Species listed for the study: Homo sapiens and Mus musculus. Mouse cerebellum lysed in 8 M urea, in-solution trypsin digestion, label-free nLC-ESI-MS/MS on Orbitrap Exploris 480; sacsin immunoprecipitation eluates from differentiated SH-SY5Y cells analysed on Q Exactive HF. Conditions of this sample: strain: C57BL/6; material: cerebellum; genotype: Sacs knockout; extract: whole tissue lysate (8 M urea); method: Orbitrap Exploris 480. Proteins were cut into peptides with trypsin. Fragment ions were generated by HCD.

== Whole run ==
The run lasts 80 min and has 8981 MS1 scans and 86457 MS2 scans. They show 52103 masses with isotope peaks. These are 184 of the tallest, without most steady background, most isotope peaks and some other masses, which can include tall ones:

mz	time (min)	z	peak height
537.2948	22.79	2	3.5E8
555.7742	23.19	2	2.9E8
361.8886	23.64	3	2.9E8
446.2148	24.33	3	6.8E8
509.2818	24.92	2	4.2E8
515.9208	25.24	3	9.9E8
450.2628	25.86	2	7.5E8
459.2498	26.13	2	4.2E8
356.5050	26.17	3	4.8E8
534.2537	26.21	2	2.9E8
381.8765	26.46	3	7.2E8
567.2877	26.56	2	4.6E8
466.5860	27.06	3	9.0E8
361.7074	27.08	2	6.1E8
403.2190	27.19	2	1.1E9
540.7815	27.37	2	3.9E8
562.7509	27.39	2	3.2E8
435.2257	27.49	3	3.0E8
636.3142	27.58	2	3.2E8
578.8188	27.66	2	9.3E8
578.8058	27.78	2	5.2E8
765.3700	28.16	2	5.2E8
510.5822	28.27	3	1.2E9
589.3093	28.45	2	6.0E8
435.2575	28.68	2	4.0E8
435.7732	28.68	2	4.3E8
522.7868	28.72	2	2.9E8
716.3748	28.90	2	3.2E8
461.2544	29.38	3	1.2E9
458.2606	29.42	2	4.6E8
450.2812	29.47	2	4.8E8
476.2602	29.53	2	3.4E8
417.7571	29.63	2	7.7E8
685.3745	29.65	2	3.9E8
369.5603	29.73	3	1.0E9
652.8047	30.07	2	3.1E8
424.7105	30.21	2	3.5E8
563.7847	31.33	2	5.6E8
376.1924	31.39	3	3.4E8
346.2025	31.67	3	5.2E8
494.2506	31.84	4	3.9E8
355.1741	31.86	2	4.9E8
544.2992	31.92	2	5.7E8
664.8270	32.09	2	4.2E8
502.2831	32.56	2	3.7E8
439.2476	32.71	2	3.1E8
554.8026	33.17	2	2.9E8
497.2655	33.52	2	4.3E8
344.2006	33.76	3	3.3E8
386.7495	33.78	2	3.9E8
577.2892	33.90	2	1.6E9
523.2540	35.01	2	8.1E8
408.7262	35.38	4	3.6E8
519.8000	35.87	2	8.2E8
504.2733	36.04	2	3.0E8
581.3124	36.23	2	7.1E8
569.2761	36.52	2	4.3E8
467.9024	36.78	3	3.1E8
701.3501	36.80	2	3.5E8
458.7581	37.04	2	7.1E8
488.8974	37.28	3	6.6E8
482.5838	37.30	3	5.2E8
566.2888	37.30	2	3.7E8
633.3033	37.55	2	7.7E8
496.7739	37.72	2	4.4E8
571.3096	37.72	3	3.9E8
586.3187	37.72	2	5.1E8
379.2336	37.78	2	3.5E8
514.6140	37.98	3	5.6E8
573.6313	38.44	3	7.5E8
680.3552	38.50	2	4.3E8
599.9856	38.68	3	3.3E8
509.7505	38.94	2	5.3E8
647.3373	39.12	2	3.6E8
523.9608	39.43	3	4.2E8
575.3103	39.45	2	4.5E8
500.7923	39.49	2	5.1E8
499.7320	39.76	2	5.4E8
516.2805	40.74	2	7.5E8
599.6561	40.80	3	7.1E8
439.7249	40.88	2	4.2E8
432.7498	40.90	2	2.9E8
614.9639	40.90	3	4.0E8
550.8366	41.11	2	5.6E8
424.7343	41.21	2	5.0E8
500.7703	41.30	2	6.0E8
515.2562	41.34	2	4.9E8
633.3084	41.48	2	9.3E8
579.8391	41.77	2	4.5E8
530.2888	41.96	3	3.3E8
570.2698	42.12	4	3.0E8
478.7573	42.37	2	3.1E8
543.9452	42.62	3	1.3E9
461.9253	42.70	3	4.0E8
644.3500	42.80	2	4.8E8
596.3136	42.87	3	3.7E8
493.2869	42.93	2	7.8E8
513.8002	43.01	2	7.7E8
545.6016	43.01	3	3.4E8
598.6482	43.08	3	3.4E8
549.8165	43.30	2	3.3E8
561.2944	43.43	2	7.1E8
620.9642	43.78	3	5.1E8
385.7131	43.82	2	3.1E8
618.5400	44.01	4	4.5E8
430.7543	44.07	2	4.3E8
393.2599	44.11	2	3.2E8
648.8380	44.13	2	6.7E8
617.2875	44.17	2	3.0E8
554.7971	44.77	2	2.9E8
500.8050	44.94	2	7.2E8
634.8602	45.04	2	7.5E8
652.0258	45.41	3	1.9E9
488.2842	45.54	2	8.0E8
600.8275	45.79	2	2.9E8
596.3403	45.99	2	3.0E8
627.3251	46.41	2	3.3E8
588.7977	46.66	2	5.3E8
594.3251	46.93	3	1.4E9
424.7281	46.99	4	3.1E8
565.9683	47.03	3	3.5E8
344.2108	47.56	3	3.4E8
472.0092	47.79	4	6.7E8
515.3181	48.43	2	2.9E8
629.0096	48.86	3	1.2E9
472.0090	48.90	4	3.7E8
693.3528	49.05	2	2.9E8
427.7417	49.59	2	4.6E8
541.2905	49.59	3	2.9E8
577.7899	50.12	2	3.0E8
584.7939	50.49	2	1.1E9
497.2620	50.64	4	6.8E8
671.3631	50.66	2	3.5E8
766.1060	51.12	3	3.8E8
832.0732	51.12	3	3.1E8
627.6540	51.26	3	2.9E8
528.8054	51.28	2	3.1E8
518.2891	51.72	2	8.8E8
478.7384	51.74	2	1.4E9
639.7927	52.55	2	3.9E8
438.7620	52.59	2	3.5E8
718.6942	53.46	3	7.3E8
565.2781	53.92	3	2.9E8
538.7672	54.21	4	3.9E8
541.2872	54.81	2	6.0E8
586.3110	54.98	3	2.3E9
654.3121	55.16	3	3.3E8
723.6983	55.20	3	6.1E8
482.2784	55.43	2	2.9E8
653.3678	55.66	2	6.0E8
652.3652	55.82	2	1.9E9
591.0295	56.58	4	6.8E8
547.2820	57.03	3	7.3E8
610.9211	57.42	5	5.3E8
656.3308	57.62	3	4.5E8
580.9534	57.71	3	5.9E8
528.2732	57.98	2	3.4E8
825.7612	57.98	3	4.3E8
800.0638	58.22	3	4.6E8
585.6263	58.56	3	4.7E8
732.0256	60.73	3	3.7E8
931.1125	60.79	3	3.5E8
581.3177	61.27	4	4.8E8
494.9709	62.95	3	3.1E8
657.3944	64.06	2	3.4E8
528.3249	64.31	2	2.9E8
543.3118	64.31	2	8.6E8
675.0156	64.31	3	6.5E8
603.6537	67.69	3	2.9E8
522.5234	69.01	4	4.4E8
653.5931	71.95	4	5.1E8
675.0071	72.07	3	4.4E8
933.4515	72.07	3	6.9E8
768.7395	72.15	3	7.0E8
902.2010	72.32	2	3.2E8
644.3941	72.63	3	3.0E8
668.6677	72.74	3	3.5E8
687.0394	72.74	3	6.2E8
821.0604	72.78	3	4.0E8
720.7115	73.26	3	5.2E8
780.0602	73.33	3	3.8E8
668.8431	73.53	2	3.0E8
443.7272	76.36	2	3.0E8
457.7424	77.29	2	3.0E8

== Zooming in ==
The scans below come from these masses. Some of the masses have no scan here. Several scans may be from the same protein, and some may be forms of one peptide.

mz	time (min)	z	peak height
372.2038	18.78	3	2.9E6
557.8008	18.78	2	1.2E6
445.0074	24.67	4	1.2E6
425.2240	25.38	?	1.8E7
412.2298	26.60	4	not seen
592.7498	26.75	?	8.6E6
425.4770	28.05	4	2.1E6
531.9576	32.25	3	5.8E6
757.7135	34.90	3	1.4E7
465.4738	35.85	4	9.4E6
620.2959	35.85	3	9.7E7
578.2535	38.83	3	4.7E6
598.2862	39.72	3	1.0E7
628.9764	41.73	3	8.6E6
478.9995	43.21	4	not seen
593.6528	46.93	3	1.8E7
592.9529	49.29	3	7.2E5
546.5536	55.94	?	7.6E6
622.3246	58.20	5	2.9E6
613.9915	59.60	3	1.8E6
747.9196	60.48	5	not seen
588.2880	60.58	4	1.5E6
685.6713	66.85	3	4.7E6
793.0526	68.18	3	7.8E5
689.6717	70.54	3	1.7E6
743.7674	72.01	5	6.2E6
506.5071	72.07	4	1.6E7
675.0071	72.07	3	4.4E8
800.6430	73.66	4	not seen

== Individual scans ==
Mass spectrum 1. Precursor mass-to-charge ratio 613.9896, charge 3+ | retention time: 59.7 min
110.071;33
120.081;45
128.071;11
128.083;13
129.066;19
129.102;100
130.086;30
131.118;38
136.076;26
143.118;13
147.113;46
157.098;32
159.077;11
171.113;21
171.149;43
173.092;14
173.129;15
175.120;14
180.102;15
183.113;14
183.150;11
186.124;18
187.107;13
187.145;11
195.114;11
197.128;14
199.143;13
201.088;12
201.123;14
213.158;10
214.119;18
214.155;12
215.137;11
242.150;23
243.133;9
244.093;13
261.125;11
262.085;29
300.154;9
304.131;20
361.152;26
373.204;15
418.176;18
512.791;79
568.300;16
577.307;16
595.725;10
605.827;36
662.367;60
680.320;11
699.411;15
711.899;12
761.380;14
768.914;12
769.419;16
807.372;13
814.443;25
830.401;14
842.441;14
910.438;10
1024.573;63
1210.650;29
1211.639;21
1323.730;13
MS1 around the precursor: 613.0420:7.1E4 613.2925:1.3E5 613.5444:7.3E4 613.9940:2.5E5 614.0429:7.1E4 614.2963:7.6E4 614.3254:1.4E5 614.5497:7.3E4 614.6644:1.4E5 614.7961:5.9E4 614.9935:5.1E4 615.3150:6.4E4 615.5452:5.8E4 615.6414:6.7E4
Assigned peaks:
ion	m/z
y1	147.113
y6	699.411
y7	814.443
y9	1024.573
y9(2+)	512.791
y10(2+)	577.307
y11	1210.650
y11(2+)	605.827
y12	1323.730
y12(2+)	662.367
y13(2+)	711.899
y14(2+)	768.914
y15(2+)	842.441
b1	157.098
b2	304.131
b3	418.176
y1-17	130.086
y10-18(2+)	568.300
a1	129.102
internal IG-28	143.118
internal IG	171.113
internal NV-28	186.124
internal VI	213.158
internal NV	214.119
internal M[Oxidation]N	262.085
internal IGE	300.154
internal M[Oxidation]NV	361.152
y14(2+) 13C	769.419
Likeliest peptide: [Carbamyl]-IM[Oxidation]NVIGEPIDERGPIK [0.85]
From: ATP synthase F(1) complex catalytic subunit beta, mitochondrial (Atp5f1b, P56480)

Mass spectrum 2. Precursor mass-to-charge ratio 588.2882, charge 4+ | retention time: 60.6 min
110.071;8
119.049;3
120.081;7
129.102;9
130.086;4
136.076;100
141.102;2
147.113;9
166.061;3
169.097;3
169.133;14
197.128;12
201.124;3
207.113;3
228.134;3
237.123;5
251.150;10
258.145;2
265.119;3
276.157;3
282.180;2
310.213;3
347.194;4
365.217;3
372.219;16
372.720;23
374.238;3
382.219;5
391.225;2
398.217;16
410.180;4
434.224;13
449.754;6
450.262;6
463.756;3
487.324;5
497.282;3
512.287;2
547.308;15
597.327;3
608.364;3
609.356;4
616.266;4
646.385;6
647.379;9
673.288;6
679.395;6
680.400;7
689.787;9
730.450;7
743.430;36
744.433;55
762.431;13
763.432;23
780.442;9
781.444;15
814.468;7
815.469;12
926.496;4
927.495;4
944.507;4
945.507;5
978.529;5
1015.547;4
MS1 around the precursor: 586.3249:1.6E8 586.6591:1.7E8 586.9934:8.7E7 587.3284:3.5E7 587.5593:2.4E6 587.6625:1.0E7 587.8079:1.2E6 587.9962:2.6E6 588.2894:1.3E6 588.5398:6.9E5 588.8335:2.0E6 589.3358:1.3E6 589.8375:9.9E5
Assigned peaks:
ion	m/z
y1	147.113
y3	374.238
y4	487.324
y7	730.450
b6	673.288
b10(2+)	616.266
b11(2+)	689.787
y1-18	129.102
y1-17	130.086
immonium H	110.071
immonium Y	136.076
Likeliest peptide: TREGNDLYH[Oxidation]EM[Oxidation]IESGVINLK [0.35]
From: ATP synthase F(1) complex catalytic subunit beta, mitochondrial (Atp5f1b, P56480), if the peptide is right

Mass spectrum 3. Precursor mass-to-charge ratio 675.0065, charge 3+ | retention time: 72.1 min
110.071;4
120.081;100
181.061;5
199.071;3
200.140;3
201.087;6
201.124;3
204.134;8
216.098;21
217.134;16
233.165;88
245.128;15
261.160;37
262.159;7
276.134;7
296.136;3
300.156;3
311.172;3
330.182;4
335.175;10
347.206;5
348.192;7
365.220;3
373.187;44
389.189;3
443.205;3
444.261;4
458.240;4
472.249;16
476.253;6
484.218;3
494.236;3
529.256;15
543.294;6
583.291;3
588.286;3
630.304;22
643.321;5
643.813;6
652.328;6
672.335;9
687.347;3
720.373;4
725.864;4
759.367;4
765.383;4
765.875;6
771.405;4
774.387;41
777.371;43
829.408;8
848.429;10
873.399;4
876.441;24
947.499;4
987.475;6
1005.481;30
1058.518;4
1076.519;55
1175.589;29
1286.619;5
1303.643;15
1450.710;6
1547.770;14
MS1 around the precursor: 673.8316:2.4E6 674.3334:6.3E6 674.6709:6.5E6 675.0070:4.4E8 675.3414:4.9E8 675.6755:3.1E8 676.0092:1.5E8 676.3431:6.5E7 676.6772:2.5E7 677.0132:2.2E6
Assigned peaks:
ion	m/z
y2	204.134
y3	335.175
y5	529.256
y6	630.304
y7	777.371
y7(2+)	389.189
y8	876.441
y9	1005.481
y10	1076.519
y11	1175.589
y12	1303.643
y12(2+)	652.328
y13	1450.710
y13(2+)	725.864
y14	1547.770
y14(2+)	774.387
b2	261.160
b3	348.192
b4	476.253
b6	720.373
b7	848.429
b8	947.499
y7-18	759.367
y9-18	987.475
y9-18(2+)	494.236
y10-18	1058.518
y12-17	1286.619
y12-18(2+)	643.321
y12-17(2+)	643.813
y14-18(2+)	765.383
y14-17(2+)	765.875
y15-18(2+)	829.408
b3-18	330.182
b4-18	458.240
a2	233.165
internal AE	201.087
internal LS	201.124
internal SQ	216.098
internal PF-28	217.134
internal PF	245.128
internal FQ	276.134
internal TGH	296.136
internal VAE	300.156
internal QPF	373.187
internal FTGH	443.205
internal PFQVA	543.294
internal PFQVAE	672.335
immonium H	110.071
immonium F	120.081
Likeliest peptide: FLSQPFQVAEVFTGHMGK [0.99]
From: ATP synthase F(1) complex catalytic subunit beta, mitochondrial (Atp5f1b, P56480)

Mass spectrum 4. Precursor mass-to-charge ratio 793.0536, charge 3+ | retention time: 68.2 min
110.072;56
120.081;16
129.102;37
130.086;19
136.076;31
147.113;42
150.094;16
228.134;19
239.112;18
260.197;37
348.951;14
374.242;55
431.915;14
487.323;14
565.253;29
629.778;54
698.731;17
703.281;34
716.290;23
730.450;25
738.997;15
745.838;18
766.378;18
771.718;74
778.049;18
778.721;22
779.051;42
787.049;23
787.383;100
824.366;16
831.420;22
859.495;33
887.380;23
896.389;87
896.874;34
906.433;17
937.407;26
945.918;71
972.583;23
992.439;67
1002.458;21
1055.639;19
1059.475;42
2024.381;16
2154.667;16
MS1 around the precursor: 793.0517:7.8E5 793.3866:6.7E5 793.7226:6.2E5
Assigned peaks:
ion	m/z
y1	147.113
y2	260.197
y3	374.242
y4	487.323
y7	730.450
y8	859.495
y9	972.583
y14(2+)	831.420
b6	716.290
b8	992.439
b9(2+)	565.253
b10(2+)	629.778
b11(2+)	703.281
b13(2+)	824.366
b15(2+)	896.389
b16(2+)	945.918
b17(2+)	1002.458
b18(2+)	1059.475
y1-18	129.102
y1-17	130.086
y13-17(2+)	766.378
b15-18(2+)	887.380
b16-17(2+)	937.407
precursor-64(3+)	771.718
precursor-18(3+)	787.049
precursor-17(3+)	787.383
internal IN	228.134
immonium H	110.072
immonium Y	136.076
Likeliest peptide: [Carbamyl]-TREGNDLYHEM[Oxidation]IESGVINLK [0.50]
From: ATP synthase F(1) complex catalytic subunit beta, mitochondrial (Atp5f1b, P56480), if the peptide is right

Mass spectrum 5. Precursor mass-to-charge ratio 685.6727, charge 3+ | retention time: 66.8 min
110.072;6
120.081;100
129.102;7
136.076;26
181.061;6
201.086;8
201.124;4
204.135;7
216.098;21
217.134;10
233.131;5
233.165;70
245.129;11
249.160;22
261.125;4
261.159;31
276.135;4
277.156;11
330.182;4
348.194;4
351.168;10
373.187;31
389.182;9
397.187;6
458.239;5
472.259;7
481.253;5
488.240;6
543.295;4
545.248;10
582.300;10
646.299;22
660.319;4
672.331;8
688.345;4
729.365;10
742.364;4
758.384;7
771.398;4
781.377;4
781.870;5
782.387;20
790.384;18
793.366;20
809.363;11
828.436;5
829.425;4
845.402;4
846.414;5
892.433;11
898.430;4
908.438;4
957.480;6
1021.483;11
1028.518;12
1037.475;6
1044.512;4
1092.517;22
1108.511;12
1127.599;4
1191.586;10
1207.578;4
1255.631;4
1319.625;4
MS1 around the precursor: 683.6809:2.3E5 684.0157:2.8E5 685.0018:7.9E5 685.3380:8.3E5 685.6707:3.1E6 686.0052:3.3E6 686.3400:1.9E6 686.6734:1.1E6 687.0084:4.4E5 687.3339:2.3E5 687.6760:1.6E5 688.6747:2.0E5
Against scan 3, this peptide measures about 32.00 Da heavier. The peaks in common include scan 3's b2, b3 and y2. Shifted by that mass, divided by the ion's charge: that scan's y14(2+) to 790.384.
Assigned peaks:
ion	m/z
y2	204.135
y3	351.168
y5	545.248
y6	646.299
y7	793.366
y7(2+)	397.187
y8	892.433
y9	1021.483
y10	1092.517
y11	1191.586
y12	1319.625
y12(2+)	660.319
y14(2+)	790.384
b2	261.159
b3	348.194
y1-18	129.102
y5-64	481.253
y6-64	582.300
y7-64	729.365
y8-64	828.436
y9-64	957.480
y10-64	1028.518
y14-64(2+)	758.384
y14-18(2+)	781.377
y14-17(2+)	781.870
y15-18(2+)	845.402
b3-18	330.182
b4-18	458.239
b7-18	846.414
a2	233.165
internal AE	201.086
internal LS	201.124
internal SQ	216.098
internal P[Oxidation]F	261.125
internal FQ	276.135
internal QP[Oxidation]F	389.182
immonium H	110.072
immonium F	120.081
Likeliest peptide: FLSQP[Oxidation]FQVAEVFTGHM[Oxidation]GK [0.70]
From: ATP synthase F(1) complex catalytic subunit beta, mitochondrial (Atp5f1b, P56480), if the peptide is right

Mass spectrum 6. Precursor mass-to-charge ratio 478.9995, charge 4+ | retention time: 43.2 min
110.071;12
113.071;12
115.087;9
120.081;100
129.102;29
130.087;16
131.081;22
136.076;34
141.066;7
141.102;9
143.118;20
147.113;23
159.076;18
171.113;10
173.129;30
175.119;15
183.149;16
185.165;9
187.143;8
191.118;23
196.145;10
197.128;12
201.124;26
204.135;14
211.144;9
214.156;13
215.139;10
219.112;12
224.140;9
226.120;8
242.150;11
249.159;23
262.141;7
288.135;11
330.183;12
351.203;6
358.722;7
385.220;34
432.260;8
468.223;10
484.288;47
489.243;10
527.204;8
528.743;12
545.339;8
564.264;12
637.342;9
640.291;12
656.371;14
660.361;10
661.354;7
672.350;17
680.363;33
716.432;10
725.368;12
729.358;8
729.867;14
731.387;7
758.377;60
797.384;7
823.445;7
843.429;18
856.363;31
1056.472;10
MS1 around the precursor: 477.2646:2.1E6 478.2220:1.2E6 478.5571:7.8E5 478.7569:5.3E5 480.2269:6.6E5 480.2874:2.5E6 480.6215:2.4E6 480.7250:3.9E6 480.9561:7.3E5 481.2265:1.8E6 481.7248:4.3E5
Assigned peaks:
ion	m/z
y1	175.119
y11(2+)	672.350
y12(2+)	729.867
y13(2+)	758.377
y15(2+)	843.429
b2	171.113
a2	143.118
immonium H	110.071
immonium F	120.081
Likeliest peptide: IGGGLGDAADVQRHPFFR [0.90]
From: Ribosomal protein S6 kinase beta-2 (Rps6kb2, Q9Z1M4)

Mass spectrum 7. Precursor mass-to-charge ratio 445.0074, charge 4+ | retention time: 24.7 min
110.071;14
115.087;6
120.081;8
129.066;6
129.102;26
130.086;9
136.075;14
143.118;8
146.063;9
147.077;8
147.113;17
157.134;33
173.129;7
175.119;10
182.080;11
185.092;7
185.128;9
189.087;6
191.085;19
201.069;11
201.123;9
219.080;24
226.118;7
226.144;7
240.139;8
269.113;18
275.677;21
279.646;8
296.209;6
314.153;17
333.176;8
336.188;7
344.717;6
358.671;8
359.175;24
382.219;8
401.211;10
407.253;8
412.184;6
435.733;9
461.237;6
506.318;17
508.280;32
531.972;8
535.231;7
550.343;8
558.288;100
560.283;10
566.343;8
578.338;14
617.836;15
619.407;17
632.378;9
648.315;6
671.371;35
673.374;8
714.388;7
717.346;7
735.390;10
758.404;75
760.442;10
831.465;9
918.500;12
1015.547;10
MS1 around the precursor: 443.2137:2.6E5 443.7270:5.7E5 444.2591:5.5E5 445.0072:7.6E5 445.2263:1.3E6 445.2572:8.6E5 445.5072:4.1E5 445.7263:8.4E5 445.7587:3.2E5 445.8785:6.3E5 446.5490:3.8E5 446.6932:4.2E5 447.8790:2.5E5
Assigned peaks:
ion	m/z
y1	147.113
y5	632.378
y6	760.442
y7	831.465
y8	918.500
y9	1015.547
y9(2+)	508.280
b2	185.128
b5	566.343
y1-18	129.102
y1-17	130.086
a2	157.134
Likeliest peptide: ALPRQPVPSAQETVRK [0.99]
From: Palmitoyl thioesterase CPT1C (Cpt1c, Q8BGD5)

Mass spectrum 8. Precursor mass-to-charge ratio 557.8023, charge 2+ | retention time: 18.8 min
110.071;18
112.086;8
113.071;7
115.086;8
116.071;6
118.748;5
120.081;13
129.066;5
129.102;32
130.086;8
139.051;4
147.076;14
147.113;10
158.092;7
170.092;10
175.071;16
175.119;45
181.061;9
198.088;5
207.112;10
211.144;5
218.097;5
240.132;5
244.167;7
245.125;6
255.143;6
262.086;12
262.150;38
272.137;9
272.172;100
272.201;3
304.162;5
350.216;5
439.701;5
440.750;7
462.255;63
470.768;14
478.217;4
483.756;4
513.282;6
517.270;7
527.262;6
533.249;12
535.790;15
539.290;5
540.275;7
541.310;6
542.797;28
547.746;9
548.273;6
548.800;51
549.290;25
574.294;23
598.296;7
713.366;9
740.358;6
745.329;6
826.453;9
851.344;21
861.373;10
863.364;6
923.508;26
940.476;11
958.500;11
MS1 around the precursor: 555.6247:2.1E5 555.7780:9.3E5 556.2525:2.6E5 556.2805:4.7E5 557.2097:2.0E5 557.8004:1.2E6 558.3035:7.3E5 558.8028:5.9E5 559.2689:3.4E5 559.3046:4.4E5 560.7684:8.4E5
Assigned peaks:
ion	m/z
y1	175.119
y2	262.150
y5	517.270
y6	574.294
y9(2+)	470.768
b2	175.071
b5	541.310
b10	940.476
y1-17	158.092
y2-17	245.125
y7-17	713.366
y8-17	826.453
y9-17	923.508
y9-17(2+)	462.255
a2	147.076
precursor-18(2+)	548.800
precursor-17(2+)	549.290
internal PL	211.144
immonium R-17	112.086
Likeliest peptide: SSPLRGPGTSR [0.98]
From: Myelin-associated oligodendrocyte basic protein (Mobp, Q9D2P8)

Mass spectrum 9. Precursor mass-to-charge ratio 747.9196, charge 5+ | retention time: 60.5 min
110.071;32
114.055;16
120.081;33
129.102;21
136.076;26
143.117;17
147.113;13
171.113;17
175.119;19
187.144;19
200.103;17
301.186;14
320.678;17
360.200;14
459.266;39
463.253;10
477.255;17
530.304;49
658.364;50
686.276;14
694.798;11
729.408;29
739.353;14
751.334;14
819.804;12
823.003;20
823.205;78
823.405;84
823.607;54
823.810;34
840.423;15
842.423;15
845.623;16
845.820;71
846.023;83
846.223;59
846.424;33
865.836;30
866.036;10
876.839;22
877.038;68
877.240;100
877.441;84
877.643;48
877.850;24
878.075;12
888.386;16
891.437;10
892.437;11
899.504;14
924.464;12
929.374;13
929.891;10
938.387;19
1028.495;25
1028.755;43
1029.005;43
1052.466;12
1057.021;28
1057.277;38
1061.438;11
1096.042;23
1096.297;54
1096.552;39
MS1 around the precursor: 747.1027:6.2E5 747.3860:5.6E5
Assigned peaks:
ion	m/z
y1	147.113
y8	888.386
y12(2+)	694.798
y13(2+)	751.334
b1	114.055
b16(2+)	929.374
b18(2+)	1061.438
y1-18	129.102
y12-17(2+)	686.276
y19-18(2+)	1052.466
immonium H	110.071
immonium F	120.081
immonium Y	136.076
Likeliest peptide: [Acetyl]-ADPRQEFDTMEDHAGDYTLLQDQEGDM[Oxidation]DHGLK [0.60]
From: Microtubule-associated protein tau (Mapt, P10637), if the peptide is right

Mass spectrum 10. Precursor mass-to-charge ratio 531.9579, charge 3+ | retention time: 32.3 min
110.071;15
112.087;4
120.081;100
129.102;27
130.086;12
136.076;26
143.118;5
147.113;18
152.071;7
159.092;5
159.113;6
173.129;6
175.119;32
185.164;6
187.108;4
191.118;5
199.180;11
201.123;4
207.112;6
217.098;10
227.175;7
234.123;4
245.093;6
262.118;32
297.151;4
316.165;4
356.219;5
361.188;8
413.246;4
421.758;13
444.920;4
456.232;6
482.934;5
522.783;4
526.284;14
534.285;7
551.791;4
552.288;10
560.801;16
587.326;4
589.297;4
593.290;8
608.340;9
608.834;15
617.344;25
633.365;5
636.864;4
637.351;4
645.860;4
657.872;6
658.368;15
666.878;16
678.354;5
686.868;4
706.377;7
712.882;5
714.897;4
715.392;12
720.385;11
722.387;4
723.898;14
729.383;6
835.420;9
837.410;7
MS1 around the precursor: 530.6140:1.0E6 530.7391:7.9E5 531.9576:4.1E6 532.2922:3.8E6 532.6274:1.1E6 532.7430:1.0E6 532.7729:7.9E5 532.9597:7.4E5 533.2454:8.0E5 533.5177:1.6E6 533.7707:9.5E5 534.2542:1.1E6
Assigned peaks:
ion	m/z
y1	175.119
y7(2+)	421.758
y9(2+)	560.801
y10(2+)	617.344
y11(2+)	666.878
y11(3+)	444.920
y12(2+)	723.898
y12(3+)	482.934
b2	262.118
b3	361.188
y7-17(2+)	413.246
y9-18(2+)	551.791
y9-17(2+)	552.288
y10-18(2+)	608.340
y10-17(2+)	608.834
y11-18(2+)	657.872
y11-17(2+)	658.368
y12-18(2+)	714.897
y12-17(2+)	715.392
b2-17	245.093
a2	234.123
precursor-17(3+)	526.284
immonium R-17	112.087
immonium F	120.081
immonium Y	136.076
Likeliest peptide: FNVLYDRQGIGRR [0.99]
From: COP9 signalosome complex subunit 6 (Cops6, O88545)

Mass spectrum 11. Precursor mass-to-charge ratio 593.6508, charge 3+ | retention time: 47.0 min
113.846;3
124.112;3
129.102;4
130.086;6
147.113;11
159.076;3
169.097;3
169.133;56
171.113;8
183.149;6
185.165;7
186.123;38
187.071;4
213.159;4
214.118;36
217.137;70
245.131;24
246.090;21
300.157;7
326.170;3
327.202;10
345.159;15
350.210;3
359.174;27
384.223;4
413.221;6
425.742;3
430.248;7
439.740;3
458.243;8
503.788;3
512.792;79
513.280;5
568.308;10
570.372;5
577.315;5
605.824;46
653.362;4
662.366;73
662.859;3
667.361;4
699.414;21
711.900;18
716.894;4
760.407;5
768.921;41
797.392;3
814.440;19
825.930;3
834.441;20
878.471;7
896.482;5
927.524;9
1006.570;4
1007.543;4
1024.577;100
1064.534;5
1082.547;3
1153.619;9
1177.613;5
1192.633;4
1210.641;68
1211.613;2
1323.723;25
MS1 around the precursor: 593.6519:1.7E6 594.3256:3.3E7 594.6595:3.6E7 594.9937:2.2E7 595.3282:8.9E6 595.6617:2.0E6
Assigned peaks: -
Likeliest peptide: none found

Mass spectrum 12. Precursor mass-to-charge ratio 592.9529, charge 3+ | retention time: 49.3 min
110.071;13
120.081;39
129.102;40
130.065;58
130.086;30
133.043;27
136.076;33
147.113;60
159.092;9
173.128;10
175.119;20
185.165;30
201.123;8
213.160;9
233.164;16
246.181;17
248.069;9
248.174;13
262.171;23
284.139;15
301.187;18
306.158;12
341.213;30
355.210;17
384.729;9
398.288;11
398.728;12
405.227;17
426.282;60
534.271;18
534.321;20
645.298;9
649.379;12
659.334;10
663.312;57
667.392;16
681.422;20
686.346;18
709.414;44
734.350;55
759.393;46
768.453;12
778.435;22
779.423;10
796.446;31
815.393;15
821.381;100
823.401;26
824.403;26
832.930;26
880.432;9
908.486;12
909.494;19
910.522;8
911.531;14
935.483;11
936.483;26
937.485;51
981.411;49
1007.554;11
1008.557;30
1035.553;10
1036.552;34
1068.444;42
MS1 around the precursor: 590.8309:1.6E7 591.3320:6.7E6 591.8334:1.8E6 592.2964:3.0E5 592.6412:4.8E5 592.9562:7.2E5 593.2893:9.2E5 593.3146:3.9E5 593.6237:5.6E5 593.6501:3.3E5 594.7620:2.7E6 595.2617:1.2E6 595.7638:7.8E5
Assigned peaks:
ion	m/z
y1	175.119
y2	306.158
y3	405.227
y4	534.271
y5	663.312
y6	734.350
y7	821.381
y8	981.411
y9	1068.444
b4	426.282
b5(2+)	262.171
b6	709.414
b6(2+)	355.210
b7	796.446
b7(2+)	398.728
y5-18	645.298
b2-17(2+)	120.081
b7-18	778.435
b7-17	779.423
a4	398.288
a6	681.422
a7	768.453
internal SC[Carbamidomethyl]	248.069
internal PW	284.139
immonium C(cam)	133.043
immonium W	159.092
Likeliest peptide: VRGLPWSC[Carbamidomethyl]SAEEVMR [0.99]
From: Heterogeneous nuclear ribonucleoprotein H2 (Hnrnph2, P70333)

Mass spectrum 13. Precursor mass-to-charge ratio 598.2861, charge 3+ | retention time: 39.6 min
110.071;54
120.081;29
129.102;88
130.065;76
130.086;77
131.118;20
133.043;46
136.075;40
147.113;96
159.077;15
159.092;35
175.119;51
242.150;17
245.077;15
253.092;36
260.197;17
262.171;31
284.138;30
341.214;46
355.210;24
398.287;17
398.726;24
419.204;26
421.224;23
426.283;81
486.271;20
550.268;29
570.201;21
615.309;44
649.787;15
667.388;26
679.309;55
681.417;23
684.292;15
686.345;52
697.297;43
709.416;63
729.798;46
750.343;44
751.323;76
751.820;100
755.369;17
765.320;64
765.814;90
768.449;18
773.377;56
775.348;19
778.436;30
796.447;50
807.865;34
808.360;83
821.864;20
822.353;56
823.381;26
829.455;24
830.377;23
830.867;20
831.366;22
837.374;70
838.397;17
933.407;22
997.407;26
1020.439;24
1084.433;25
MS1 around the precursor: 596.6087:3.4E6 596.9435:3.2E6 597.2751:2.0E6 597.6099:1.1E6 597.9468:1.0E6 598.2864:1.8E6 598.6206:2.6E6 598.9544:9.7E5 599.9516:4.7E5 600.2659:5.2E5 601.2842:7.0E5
Relative to scan 12, the neutral mass is about 16.00 Da heavier. Shared peaks include scan 12's b4, b5(2+), b6, b6(2+), b7, b7(2+) and y1. Moved by the same mass: scan 12's y3 to 421.224, y4 to 550.268, y5 to 679.309, y6 to 750.343, y7 to 837.374.
Assigned peaks:
ion	m/z
y1	175.119
y3	421.224
y4	550.268
y5	679.309
y6	750.343
y7	837.374
y8	997.407
y9	1084.433
y11(2+)	684.292
b4	426.283
b5(2+)	262.171
b6	709.416
b6(2+)	355.210
b7	796.447
b7(2+)	398.726
y4-64	486.271
y5-64	615.309
y6-64	686.345
y7-64	773.377
y8-64	933.407
y9-64	1020.439
y14-18(2+)	838.397
b2-17(2+)	120.081
b7-18	778.436
a4	398.287
a6	681.417
a7	768.449
immonium C(cam)	133.043
immonium W	159.092
Likeliest peptide: VRGLPWSC[Carbamidomethyl]SAEEVM[Oxidation]R [0.99]
From: Heterogeneous nuclear ribonucleoprotein H2 (Hnrnph2, P70333)

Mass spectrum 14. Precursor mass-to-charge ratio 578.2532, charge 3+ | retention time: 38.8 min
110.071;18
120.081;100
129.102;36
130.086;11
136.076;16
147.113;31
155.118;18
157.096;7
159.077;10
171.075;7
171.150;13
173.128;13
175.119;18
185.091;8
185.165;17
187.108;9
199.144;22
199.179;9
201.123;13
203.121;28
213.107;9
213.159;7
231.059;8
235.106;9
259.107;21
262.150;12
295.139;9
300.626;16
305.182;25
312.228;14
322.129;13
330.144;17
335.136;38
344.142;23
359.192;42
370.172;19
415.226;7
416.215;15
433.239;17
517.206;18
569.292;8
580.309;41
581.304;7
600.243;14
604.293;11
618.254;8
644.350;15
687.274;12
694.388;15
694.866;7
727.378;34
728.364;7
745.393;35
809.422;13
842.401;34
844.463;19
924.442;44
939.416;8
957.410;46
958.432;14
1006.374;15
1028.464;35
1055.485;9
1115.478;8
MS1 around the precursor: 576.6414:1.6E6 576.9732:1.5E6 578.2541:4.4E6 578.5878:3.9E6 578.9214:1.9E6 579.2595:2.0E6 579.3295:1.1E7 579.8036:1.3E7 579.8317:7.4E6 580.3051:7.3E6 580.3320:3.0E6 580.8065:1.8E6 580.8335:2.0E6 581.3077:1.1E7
Assigned peaks:
ion	m/z
y1	147.113
y3	305.182
y4	433.239
y5	580.309
y6	727.378
y7	842.401
y9	1028.464
b2	185.091
b4	370.172
b5	517.206
b6	618.254
b10	1006.374
y1-18	129.102
y1-17	130.086
y4-18	415.226
y4-17	416.215
y8-18	939.416
b3-18	295.139
b6-18	600.243
b7-18	687.274
a2	157.096
immonium F	120.081
Likeliest peptide: PSQGM[Oxidation]TSADDFFQGTK [0.99]
From: Dihydropyrimidinase-related protein 1 (Crmp1, P97427)

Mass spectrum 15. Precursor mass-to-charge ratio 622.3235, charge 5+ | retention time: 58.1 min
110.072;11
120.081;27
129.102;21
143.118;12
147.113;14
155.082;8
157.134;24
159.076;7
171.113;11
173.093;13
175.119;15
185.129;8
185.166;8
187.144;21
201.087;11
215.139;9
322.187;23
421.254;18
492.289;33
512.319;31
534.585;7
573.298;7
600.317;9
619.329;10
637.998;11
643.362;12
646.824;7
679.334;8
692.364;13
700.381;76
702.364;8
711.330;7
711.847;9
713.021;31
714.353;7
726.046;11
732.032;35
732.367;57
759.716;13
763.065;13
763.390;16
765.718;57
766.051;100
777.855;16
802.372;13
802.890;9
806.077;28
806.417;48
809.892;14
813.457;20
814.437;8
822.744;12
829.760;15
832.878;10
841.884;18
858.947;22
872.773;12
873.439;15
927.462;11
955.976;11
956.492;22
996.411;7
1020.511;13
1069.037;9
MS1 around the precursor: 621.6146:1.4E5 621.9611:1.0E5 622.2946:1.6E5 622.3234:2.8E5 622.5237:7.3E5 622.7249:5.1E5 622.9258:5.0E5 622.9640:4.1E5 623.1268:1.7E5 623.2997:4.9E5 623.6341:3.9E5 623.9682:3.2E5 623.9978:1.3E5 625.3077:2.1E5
Assigned peaks:
ion	m/z
y1	175.119
y2	322.187
y3	421.254
y4	492.289
y6	692.364
y15(2+)	858.947
y16(2+)	927.462
y17(2+)	955.976
y18(2+)	1020.511
y19(2+)	1069.037
y19(3+)	713.021
y20(3+)	732.032
y21(3+)	765.718
b4	512.319
b5	643.362
b6	700.381
b7	813.457
b21(3+)	763.065
b22(3+)	806.077
b23(3+)	829.760
b24(3+)	872.773
y14-18(2+)	814.437
internal GI-28	143.118
internal GP	155.082
internal AL-28	157.134
internal TG	159.076
internal GI	171.113
internal EA-28	173.093
internal AL	185.129
internal IT-28	187.144
internal EA	201.087
internal IT	215.139
immonium H	110.072
immonium F	120.081
y20(3+) 13C	732.367
y21(3+) 13C	766.051
b22(3+) 13C	806.417
Likeliest peptide: RILEMGITGPEGHALSRPEELEAEAVFR [0.99]
From: Dihydropyrimidinase-related protein 1 (Crmp1, P97427)

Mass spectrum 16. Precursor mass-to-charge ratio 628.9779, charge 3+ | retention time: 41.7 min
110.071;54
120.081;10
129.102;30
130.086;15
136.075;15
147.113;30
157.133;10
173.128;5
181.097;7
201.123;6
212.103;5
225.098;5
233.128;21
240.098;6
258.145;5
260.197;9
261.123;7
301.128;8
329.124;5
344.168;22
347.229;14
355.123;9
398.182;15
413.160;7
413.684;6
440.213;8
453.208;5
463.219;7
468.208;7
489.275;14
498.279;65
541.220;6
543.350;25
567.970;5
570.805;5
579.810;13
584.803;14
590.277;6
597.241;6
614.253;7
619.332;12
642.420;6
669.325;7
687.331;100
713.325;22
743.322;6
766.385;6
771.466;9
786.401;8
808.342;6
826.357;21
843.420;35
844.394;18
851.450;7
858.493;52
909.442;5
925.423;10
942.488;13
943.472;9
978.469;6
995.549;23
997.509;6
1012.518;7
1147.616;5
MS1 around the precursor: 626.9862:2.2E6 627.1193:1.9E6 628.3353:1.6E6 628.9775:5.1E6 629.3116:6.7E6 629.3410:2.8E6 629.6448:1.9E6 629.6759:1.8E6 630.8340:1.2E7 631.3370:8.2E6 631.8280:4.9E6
Assigned peaks:
ion	m/z
y1	147.113
y5	590.277
y6	687.331
y6(2+)	344.168
y7	786.401
y8	843.420
y9	942.488
b7	743.322
y1-18	129.102
y1-17	130.086
y2-17	258.145
y6-18	669.325
b2-18	240.098
b3-18	355.123
b4-18	468.208
b8-18	826.357
b9-18	925.423
Likeliest peptide: EQDLEGATVVGVPGEEQK [0.90]
From: Microtubule-associated protein tau (Mapt, P10637)

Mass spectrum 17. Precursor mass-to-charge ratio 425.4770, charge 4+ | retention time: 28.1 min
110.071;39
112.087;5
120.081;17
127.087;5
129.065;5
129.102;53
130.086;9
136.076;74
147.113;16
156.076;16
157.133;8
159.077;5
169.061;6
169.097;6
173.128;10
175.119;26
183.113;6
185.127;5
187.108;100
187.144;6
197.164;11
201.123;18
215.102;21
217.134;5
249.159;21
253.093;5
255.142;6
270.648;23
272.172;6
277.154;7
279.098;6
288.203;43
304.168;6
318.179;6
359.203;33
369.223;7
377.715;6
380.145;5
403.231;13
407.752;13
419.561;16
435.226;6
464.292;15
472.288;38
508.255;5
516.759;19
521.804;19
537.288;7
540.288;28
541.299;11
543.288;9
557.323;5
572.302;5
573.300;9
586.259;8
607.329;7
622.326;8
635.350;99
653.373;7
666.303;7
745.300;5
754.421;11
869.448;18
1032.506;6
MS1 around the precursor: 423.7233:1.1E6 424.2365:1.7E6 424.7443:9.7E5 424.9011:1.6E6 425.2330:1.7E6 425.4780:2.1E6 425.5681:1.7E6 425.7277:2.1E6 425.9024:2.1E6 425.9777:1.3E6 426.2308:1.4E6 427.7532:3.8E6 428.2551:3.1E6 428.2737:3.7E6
Assigned peaks:
ion	m/z
y1	175.119
y2	288.203
y6(2+)	407.752
y6(3+)	272.172
y7(2+)	464.292
y8(2+)	521.804
y9(2+)	557.323
y13(3+)	543.288
b5	586.259
b2-18	169.061
a2	159.077
immonium R-17	112.087
Likeliest peptide: ADRENADIIREQIR [0.90]
From: ATPase family AAA domain-containing protein 3A (Atad3a, Q925I1)

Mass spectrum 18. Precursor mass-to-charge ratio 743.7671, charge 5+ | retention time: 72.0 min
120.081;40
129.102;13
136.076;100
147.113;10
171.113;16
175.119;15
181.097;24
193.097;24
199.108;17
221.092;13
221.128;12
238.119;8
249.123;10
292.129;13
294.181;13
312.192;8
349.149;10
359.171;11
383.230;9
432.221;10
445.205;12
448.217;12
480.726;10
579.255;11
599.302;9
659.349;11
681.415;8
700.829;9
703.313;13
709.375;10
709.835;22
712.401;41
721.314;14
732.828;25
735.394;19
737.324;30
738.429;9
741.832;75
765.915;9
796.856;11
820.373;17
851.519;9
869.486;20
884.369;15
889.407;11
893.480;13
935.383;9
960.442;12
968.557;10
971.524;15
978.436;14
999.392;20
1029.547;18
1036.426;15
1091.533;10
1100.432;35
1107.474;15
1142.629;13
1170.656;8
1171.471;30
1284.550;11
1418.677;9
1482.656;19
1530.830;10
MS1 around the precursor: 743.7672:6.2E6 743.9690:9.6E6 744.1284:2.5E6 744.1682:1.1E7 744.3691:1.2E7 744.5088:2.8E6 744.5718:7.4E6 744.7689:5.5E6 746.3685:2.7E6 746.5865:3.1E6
Assigned peaks:
ion	m/z
y1	175.119
y3	432.221
y4	579.255
y6	737.324
y7	884.369
y8	999.392
y9	1100.432
y10	1171.471
y11	1284.550
y13	1482.656
y13(2+)	741.832
b2	249.123
b4	448.217
b7	721.314
b8	820.373
b11	1091.533
b14(2+)	709.375
b15	1530.830
b15(2+)	765.915
b18(2+)	893.480
b20(2+)	971.524
y8-64	935.383
y10-64	1107.474
y13-64(2+)	709.835
y13-18(2+)	732.828
y14-18(2+)	796.856
b3-18	359.171
b7-18	703.313
b9-18	889.407
b10-18	960.442
a2	221.128
internal LG	171.113
internal PT-18	181.097
internal GY-28	193.097
internal PT	199.108
internal GY	221.092
internal YQ	292.129
internal PTL-18	294.181
internal PTL	312.192
internal GYQ	349.149
internal PTLA	383.230
internal PTLATD	599.302
immonium F	120.081
immonium Y	136.076
Likeliest peptide: FTQAGSEVSALLGRIPSAVGYQPTLATDM[Oxidation]GTM[Oxidation]QER [0.99]
From: ATP synthase F(1) complex catalytic subunit beta, mitochondrial (Atp5f1b, P56480)

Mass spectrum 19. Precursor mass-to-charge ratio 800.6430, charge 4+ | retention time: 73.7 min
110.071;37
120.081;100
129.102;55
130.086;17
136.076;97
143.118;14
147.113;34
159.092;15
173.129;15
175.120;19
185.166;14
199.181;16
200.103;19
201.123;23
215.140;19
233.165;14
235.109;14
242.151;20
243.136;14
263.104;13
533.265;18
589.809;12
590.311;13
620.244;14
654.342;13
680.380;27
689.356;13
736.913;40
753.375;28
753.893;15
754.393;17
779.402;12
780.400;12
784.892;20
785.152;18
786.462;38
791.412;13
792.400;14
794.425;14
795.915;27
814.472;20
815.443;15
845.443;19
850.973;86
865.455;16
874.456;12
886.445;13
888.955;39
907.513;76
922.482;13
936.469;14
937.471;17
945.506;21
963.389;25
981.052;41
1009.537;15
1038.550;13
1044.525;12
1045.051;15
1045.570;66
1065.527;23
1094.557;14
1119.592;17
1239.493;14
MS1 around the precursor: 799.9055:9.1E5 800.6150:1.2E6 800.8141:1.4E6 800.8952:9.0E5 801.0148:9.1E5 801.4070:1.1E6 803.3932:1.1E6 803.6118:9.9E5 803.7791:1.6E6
Assigned peaks:
ion	m/z
y1	175.120
y11(2+)	680.380
y12(2+)	736.913
y13(2+)	786.462
y14(2+)	850.973
y15(2+)	907.513
y16(2+)	981.052
y17(2+)	1045.570
b8	963.389
b10	1239.493
b10(2+)	620.244
internal LT	215.140
internal QL	242.151
internal LE	243.136
immonium F	120.081
immonium Y	136.076
Likeliest peptide: NRNGDENYM[Oxidation]EFLEVLTEQLDRVMLVR [0.90]
From: Solute carrier family 12 member 5 (Slc12a5, Q91V14)

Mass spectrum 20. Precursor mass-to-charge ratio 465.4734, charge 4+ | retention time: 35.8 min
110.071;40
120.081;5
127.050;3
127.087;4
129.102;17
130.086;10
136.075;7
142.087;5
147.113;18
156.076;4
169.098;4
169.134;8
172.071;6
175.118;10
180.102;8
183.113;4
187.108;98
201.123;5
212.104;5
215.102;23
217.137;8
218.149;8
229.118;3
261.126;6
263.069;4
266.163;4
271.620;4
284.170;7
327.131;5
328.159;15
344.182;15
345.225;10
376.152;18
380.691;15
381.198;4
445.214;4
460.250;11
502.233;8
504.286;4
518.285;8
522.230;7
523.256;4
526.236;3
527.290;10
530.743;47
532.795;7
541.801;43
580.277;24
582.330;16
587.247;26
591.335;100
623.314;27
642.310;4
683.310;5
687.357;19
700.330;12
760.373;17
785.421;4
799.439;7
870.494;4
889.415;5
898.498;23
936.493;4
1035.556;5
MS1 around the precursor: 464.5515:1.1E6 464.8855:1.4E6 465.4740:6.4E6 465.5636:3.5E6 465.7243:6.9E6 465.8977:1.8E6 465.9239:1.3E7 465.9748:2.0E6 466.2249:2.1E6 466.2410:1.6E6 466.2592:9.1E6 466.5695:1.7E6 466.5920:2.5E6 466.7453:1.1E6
Assigned peaks:
ion	m/z
y1	175.118
y3	345.225
y4	460.250
y5	623.314
y6	760.373
y6(2+)	380.691
y7	889.415
y7(2+)	445.214
y8(2+)	502.233
y9(2+)	530.743
y10(2+)	580.277
b2	261.126
b3	376.152
b5	587.247
b6	700.330
y9-17(2+)	522.230
b6-17	683.310
internal DPN	327.131
immonium H	110.071
immonium Y	136.075
Likeliest peptide: IM[Oxidation]DPNIVGNEHYDVAR [0.99]
From: ATP synthase F(1) complex catalytic subunit beta, mitochondrial (Atp5f1b, P56480)

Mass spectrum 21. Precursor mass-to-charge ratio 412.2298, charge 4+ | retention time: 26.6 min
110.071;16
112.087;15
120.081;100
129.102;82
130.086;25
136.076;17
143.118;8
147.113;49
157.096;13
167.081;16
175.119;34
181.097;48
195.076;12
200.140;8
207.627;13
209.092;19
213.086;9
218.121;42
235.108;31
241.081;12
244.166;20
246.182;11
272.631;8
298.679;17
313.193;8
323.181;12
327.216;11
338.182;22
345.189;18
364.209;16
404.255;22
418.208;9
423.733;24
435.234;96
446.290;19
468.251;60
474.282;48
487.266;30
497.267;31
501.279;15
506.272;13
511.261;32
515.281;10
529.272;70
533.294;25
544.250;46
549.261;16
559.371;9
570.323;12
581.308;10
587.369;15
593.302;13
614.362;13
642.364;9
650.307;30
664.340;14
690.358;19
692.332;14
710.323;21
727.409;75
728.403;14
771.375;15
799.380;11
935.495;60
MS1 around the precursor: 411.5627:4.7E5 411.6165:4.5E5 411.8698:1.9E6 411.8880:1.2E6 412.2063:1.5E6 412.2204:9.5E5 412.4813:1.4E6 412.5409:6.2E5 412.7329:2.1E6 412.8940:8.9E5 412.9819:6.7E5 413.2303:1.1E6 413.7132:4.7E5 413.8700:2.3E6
Assigned peaks:
ion	m/z
y1	147.113
y2	244.166
y6	727.409
y6(2+)	364.209
b3	345.189
b5	529.272
b13(3+)	468.251
y1-18	129.102
y1-17	130.086
b5-18	511.261
a5	501.279
internal PPTRE	581.308
immonium R-17	112.087
Likeliest peptide: SRTPSLPT[Dehydrated]PPTREPK [0.40]
From: Microtubule-associated protein tau (Mapt, P10637), if the peptide is right

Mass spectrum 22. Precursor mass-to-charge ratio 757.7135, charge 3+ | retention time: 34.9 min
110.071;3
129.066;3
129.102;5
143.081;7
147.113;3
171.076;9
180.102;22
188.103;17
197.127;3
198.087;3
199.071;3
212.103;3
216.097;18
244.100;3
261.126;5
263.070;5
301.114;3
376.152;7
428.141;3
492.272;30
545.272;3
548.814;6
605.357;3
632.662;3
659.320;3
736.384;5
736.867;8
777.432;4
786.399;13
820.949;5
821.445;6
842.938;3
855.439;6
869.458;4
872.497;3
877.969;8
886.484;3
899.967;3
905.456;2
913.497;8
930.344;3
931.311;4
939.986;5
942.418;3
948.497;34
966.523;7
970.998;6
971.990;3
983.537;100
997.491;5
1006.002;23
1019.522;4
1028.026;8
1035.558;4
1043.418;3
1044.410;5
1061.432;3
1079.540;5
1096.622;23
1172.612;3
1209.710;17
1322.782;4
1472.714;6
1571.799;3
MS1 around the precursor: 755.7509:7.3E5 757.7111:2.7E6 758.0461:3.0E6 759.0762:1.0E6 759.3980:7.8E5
Against scan 20, this peptide measures about 412.25 Da heavier. Shared peaks include that scan's b2 and b3. Moved by the same mass, divided by the ion's charge: scan 20's y4 to 872.497 (y8 here), y5 to 1035.558 (y9 here), y6 to 1172.612 (y10 here), y9(2+) to 736.867 (y13(2+) here), y10(2+) to 786.399 (y14(2+) here).
Assigned peaks:
ion	m/z
y1	147.113
y8	872.497
y9	1035.558
y10	1172.612
y13	1472.714
y13(2+)	736.867
y14	1571.799
y14(2+)	786.399
y15(2+)	842.938
y16(2+)	899.967
y17(2+)	948.497
y17(3+)	632.662
y18(2+)	1006.002
y19(2+)	1079.540
b2	261.126
b3	376.152
y1-18	129.102
y17-17(2+)	939.986
y18-17(2+)	997.491
b2-64	197.127
internal GNE	301.114
immonium H	110.071
Likeliest peptide: IM[Oxidation]DPNIVGNEHYDVARGVQK [0.99]
From: ATP synthase F(1) complex catalytic subunit beta, mitochondrial (Atp5f1b, P56480)

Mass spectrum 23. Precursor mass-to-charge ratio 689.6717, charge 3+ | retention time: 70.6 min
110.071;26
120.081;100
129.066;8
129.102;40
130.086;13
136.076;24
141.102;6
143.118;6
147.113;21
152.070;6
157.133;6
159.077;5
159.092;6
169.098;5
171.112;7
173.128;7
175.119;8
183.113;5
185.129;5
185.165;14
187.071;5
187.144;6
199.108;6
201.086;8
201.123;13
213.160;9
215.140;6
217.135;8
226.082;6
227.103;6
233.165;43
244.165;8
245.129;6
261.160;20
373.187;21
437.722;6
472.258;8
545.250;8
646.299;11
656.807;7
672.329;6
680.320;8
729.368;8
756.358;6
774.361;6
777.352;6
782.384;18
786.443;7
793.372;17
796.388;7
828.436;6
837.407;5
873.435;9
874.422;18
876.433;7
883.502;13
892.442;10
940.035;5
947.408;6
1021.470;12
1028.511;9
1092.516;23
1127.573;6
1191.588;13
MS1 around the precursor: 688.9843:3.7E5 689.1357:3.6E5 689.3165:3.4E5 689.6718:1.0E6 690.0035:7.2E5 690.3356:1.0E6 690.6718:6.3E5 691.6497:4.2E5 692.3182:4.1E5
Assigned peaks:
ion	m/z
y1	147.113
y5	545.250
y6	646.299
y7	793.372
y8	892.442
y9	1021.470
y10	1092.516
y11	1191.588
y14(2+)	782.384
b2	261.160
b7	876.433
y1-18	129.102
y1-17	130.086
y7-64	729.368
y8-64	828.436
y8-18	874.422
y8-18(2+)	437.722
y15-18(2+)	837.407
b9-18	1028.511
a2	233.165
internal VA-28	143.118
internal TG	159.077
internal VA	171.112
internal AE	201.086
internal PF-28	217.135
internal PF	245.129
internal QPF	373.187
internal PFQV	472.258
immonium H	110.071
immonium F	120.081
Likeliest peptide: FLS[Formyl]QPFQVAEVFTGHM[Oxidation]GK [0.70]; or FLS[Formyl]QPFQVAEVFTGH[Oxidation]MGK [0.15]
These differ only in where the modification sits.
From: ATP synthase F(1) complex catalytic subunit beta, mitochondrial (Atp5f1b, P56480)

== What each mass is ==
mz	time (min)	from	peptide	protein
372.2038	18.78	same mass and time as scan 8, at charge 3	SSPLRGPGTSR	Mobp
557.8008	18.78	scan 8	SSPLRGPGTSR	Mobp
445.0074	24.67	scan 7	ALPRQPVPSAQETVRK	Cpt1c
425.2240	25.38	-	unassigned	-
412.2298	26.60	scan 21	SRTPSLPT[Dehydrated]PPTREPK (only a guess)	Mapt, if the peptide is right
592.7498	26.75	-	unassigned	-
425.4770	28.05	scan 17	ADRENADIIREQIR	Atad3a
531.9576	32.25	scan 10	FNVLYDRQGIGRR	Cops6
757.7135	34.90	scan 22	IM[Oxidation]DPNIVGNEHYDVARGVQK	Atp5f1b
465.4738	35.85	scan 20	IM[Oxidation]DPNIVGNEHYDVAR	Atp5f1b
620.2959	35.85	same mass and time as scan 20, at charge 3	IM[Oxidation]DPNIVGNEHYDVAR	Atp5f1b
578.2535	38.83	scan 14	PSQGM[Oxidation]TSADDFFQGTK	Crmp1
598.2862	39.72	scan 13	VRGLPWSC[Carbamidomethyl]SAEEVM[Oxidation]R	Hnrnph2
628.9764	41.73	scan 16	EQDLEGATVVGVPGEEQK	Mapt
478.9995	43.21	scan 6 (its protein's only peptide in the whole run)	IGGGLGDAADVQRHPFFR	Rps6kb2 (rests on one peptide)
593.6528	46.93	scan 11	unassigned	-
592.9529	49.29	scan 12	VRGLPWSC[Carbamidomethyl]SAEEVMR	Hnrnph2
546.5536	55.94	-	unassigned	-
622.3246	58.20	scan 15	RILEMGITGPEGHALSRPEELEAEAVFR	Crmp1
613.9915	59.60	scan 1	[Carbamyl]-IM[Oxidation]NVIGEPIDERGPIK	Atp5f1b
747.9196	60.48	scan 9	[Acetyl]-ADPRQEFDTMEDHAGDYTLLQDQEGDM[Oxidation]DHGLK (uncertain)	Mapt, if the peptide is right
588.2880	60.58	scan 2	TREGNDLYH[Oxidation]EM[Oxidation]IESGVINLK (only a guess)	Atp5f1b, if the peptide is right
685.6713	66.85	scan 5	FLSQP[Oxidation]FQVAEVFTGHM[Oxidation]GK (uncertain)	Atp5f1b, if the peptide is right
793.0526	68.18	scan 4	[Carbamyl]-TREGNDLYHEM[Oxidation]IESGVINLK (only a guess)	Atp5f1b, if the peptide is right
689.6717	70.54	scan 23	FLS[Formyl]QPFQVAEVFTGHM[Oxidation]GK (site uncertain)	Atp5f1b
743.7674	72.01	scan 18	FTQAGSEVSALLGRIPSAVGYQPTLATDM[Oxidation]GTM[Oxidation]QER	Atp5f1b
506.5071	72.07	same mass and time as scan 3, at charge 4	FLSQPFQVAEVFTGHMGK	Atp5f1b
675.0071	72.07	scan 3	FLSQPFQVAEVFTGHMGK	Atp5f1b
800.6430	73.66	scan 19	NRNGDENYM[Oxidation]EFLEVLTEQLDRVMLVR	Slc12a5

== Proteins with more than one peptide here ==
- Scans 1, 3, 18, 20, 22 and 23: 5 peptides of ATP synthase F(1) complex catalytic subunit beta, mitochondrial (Atp5f1b, P56480). These scans cover residues 144-159, 311-345, 407-426 and 463-480 of its 529 residues. Scans 2, 4 and 5 may belong here too.
- Scans 14 and 15: 2 peptides of Dihydropyrimidinase-related protein 1 (Crmp1, P97427). These scans cover residues 79-94 and 211-238 of its 572 residues.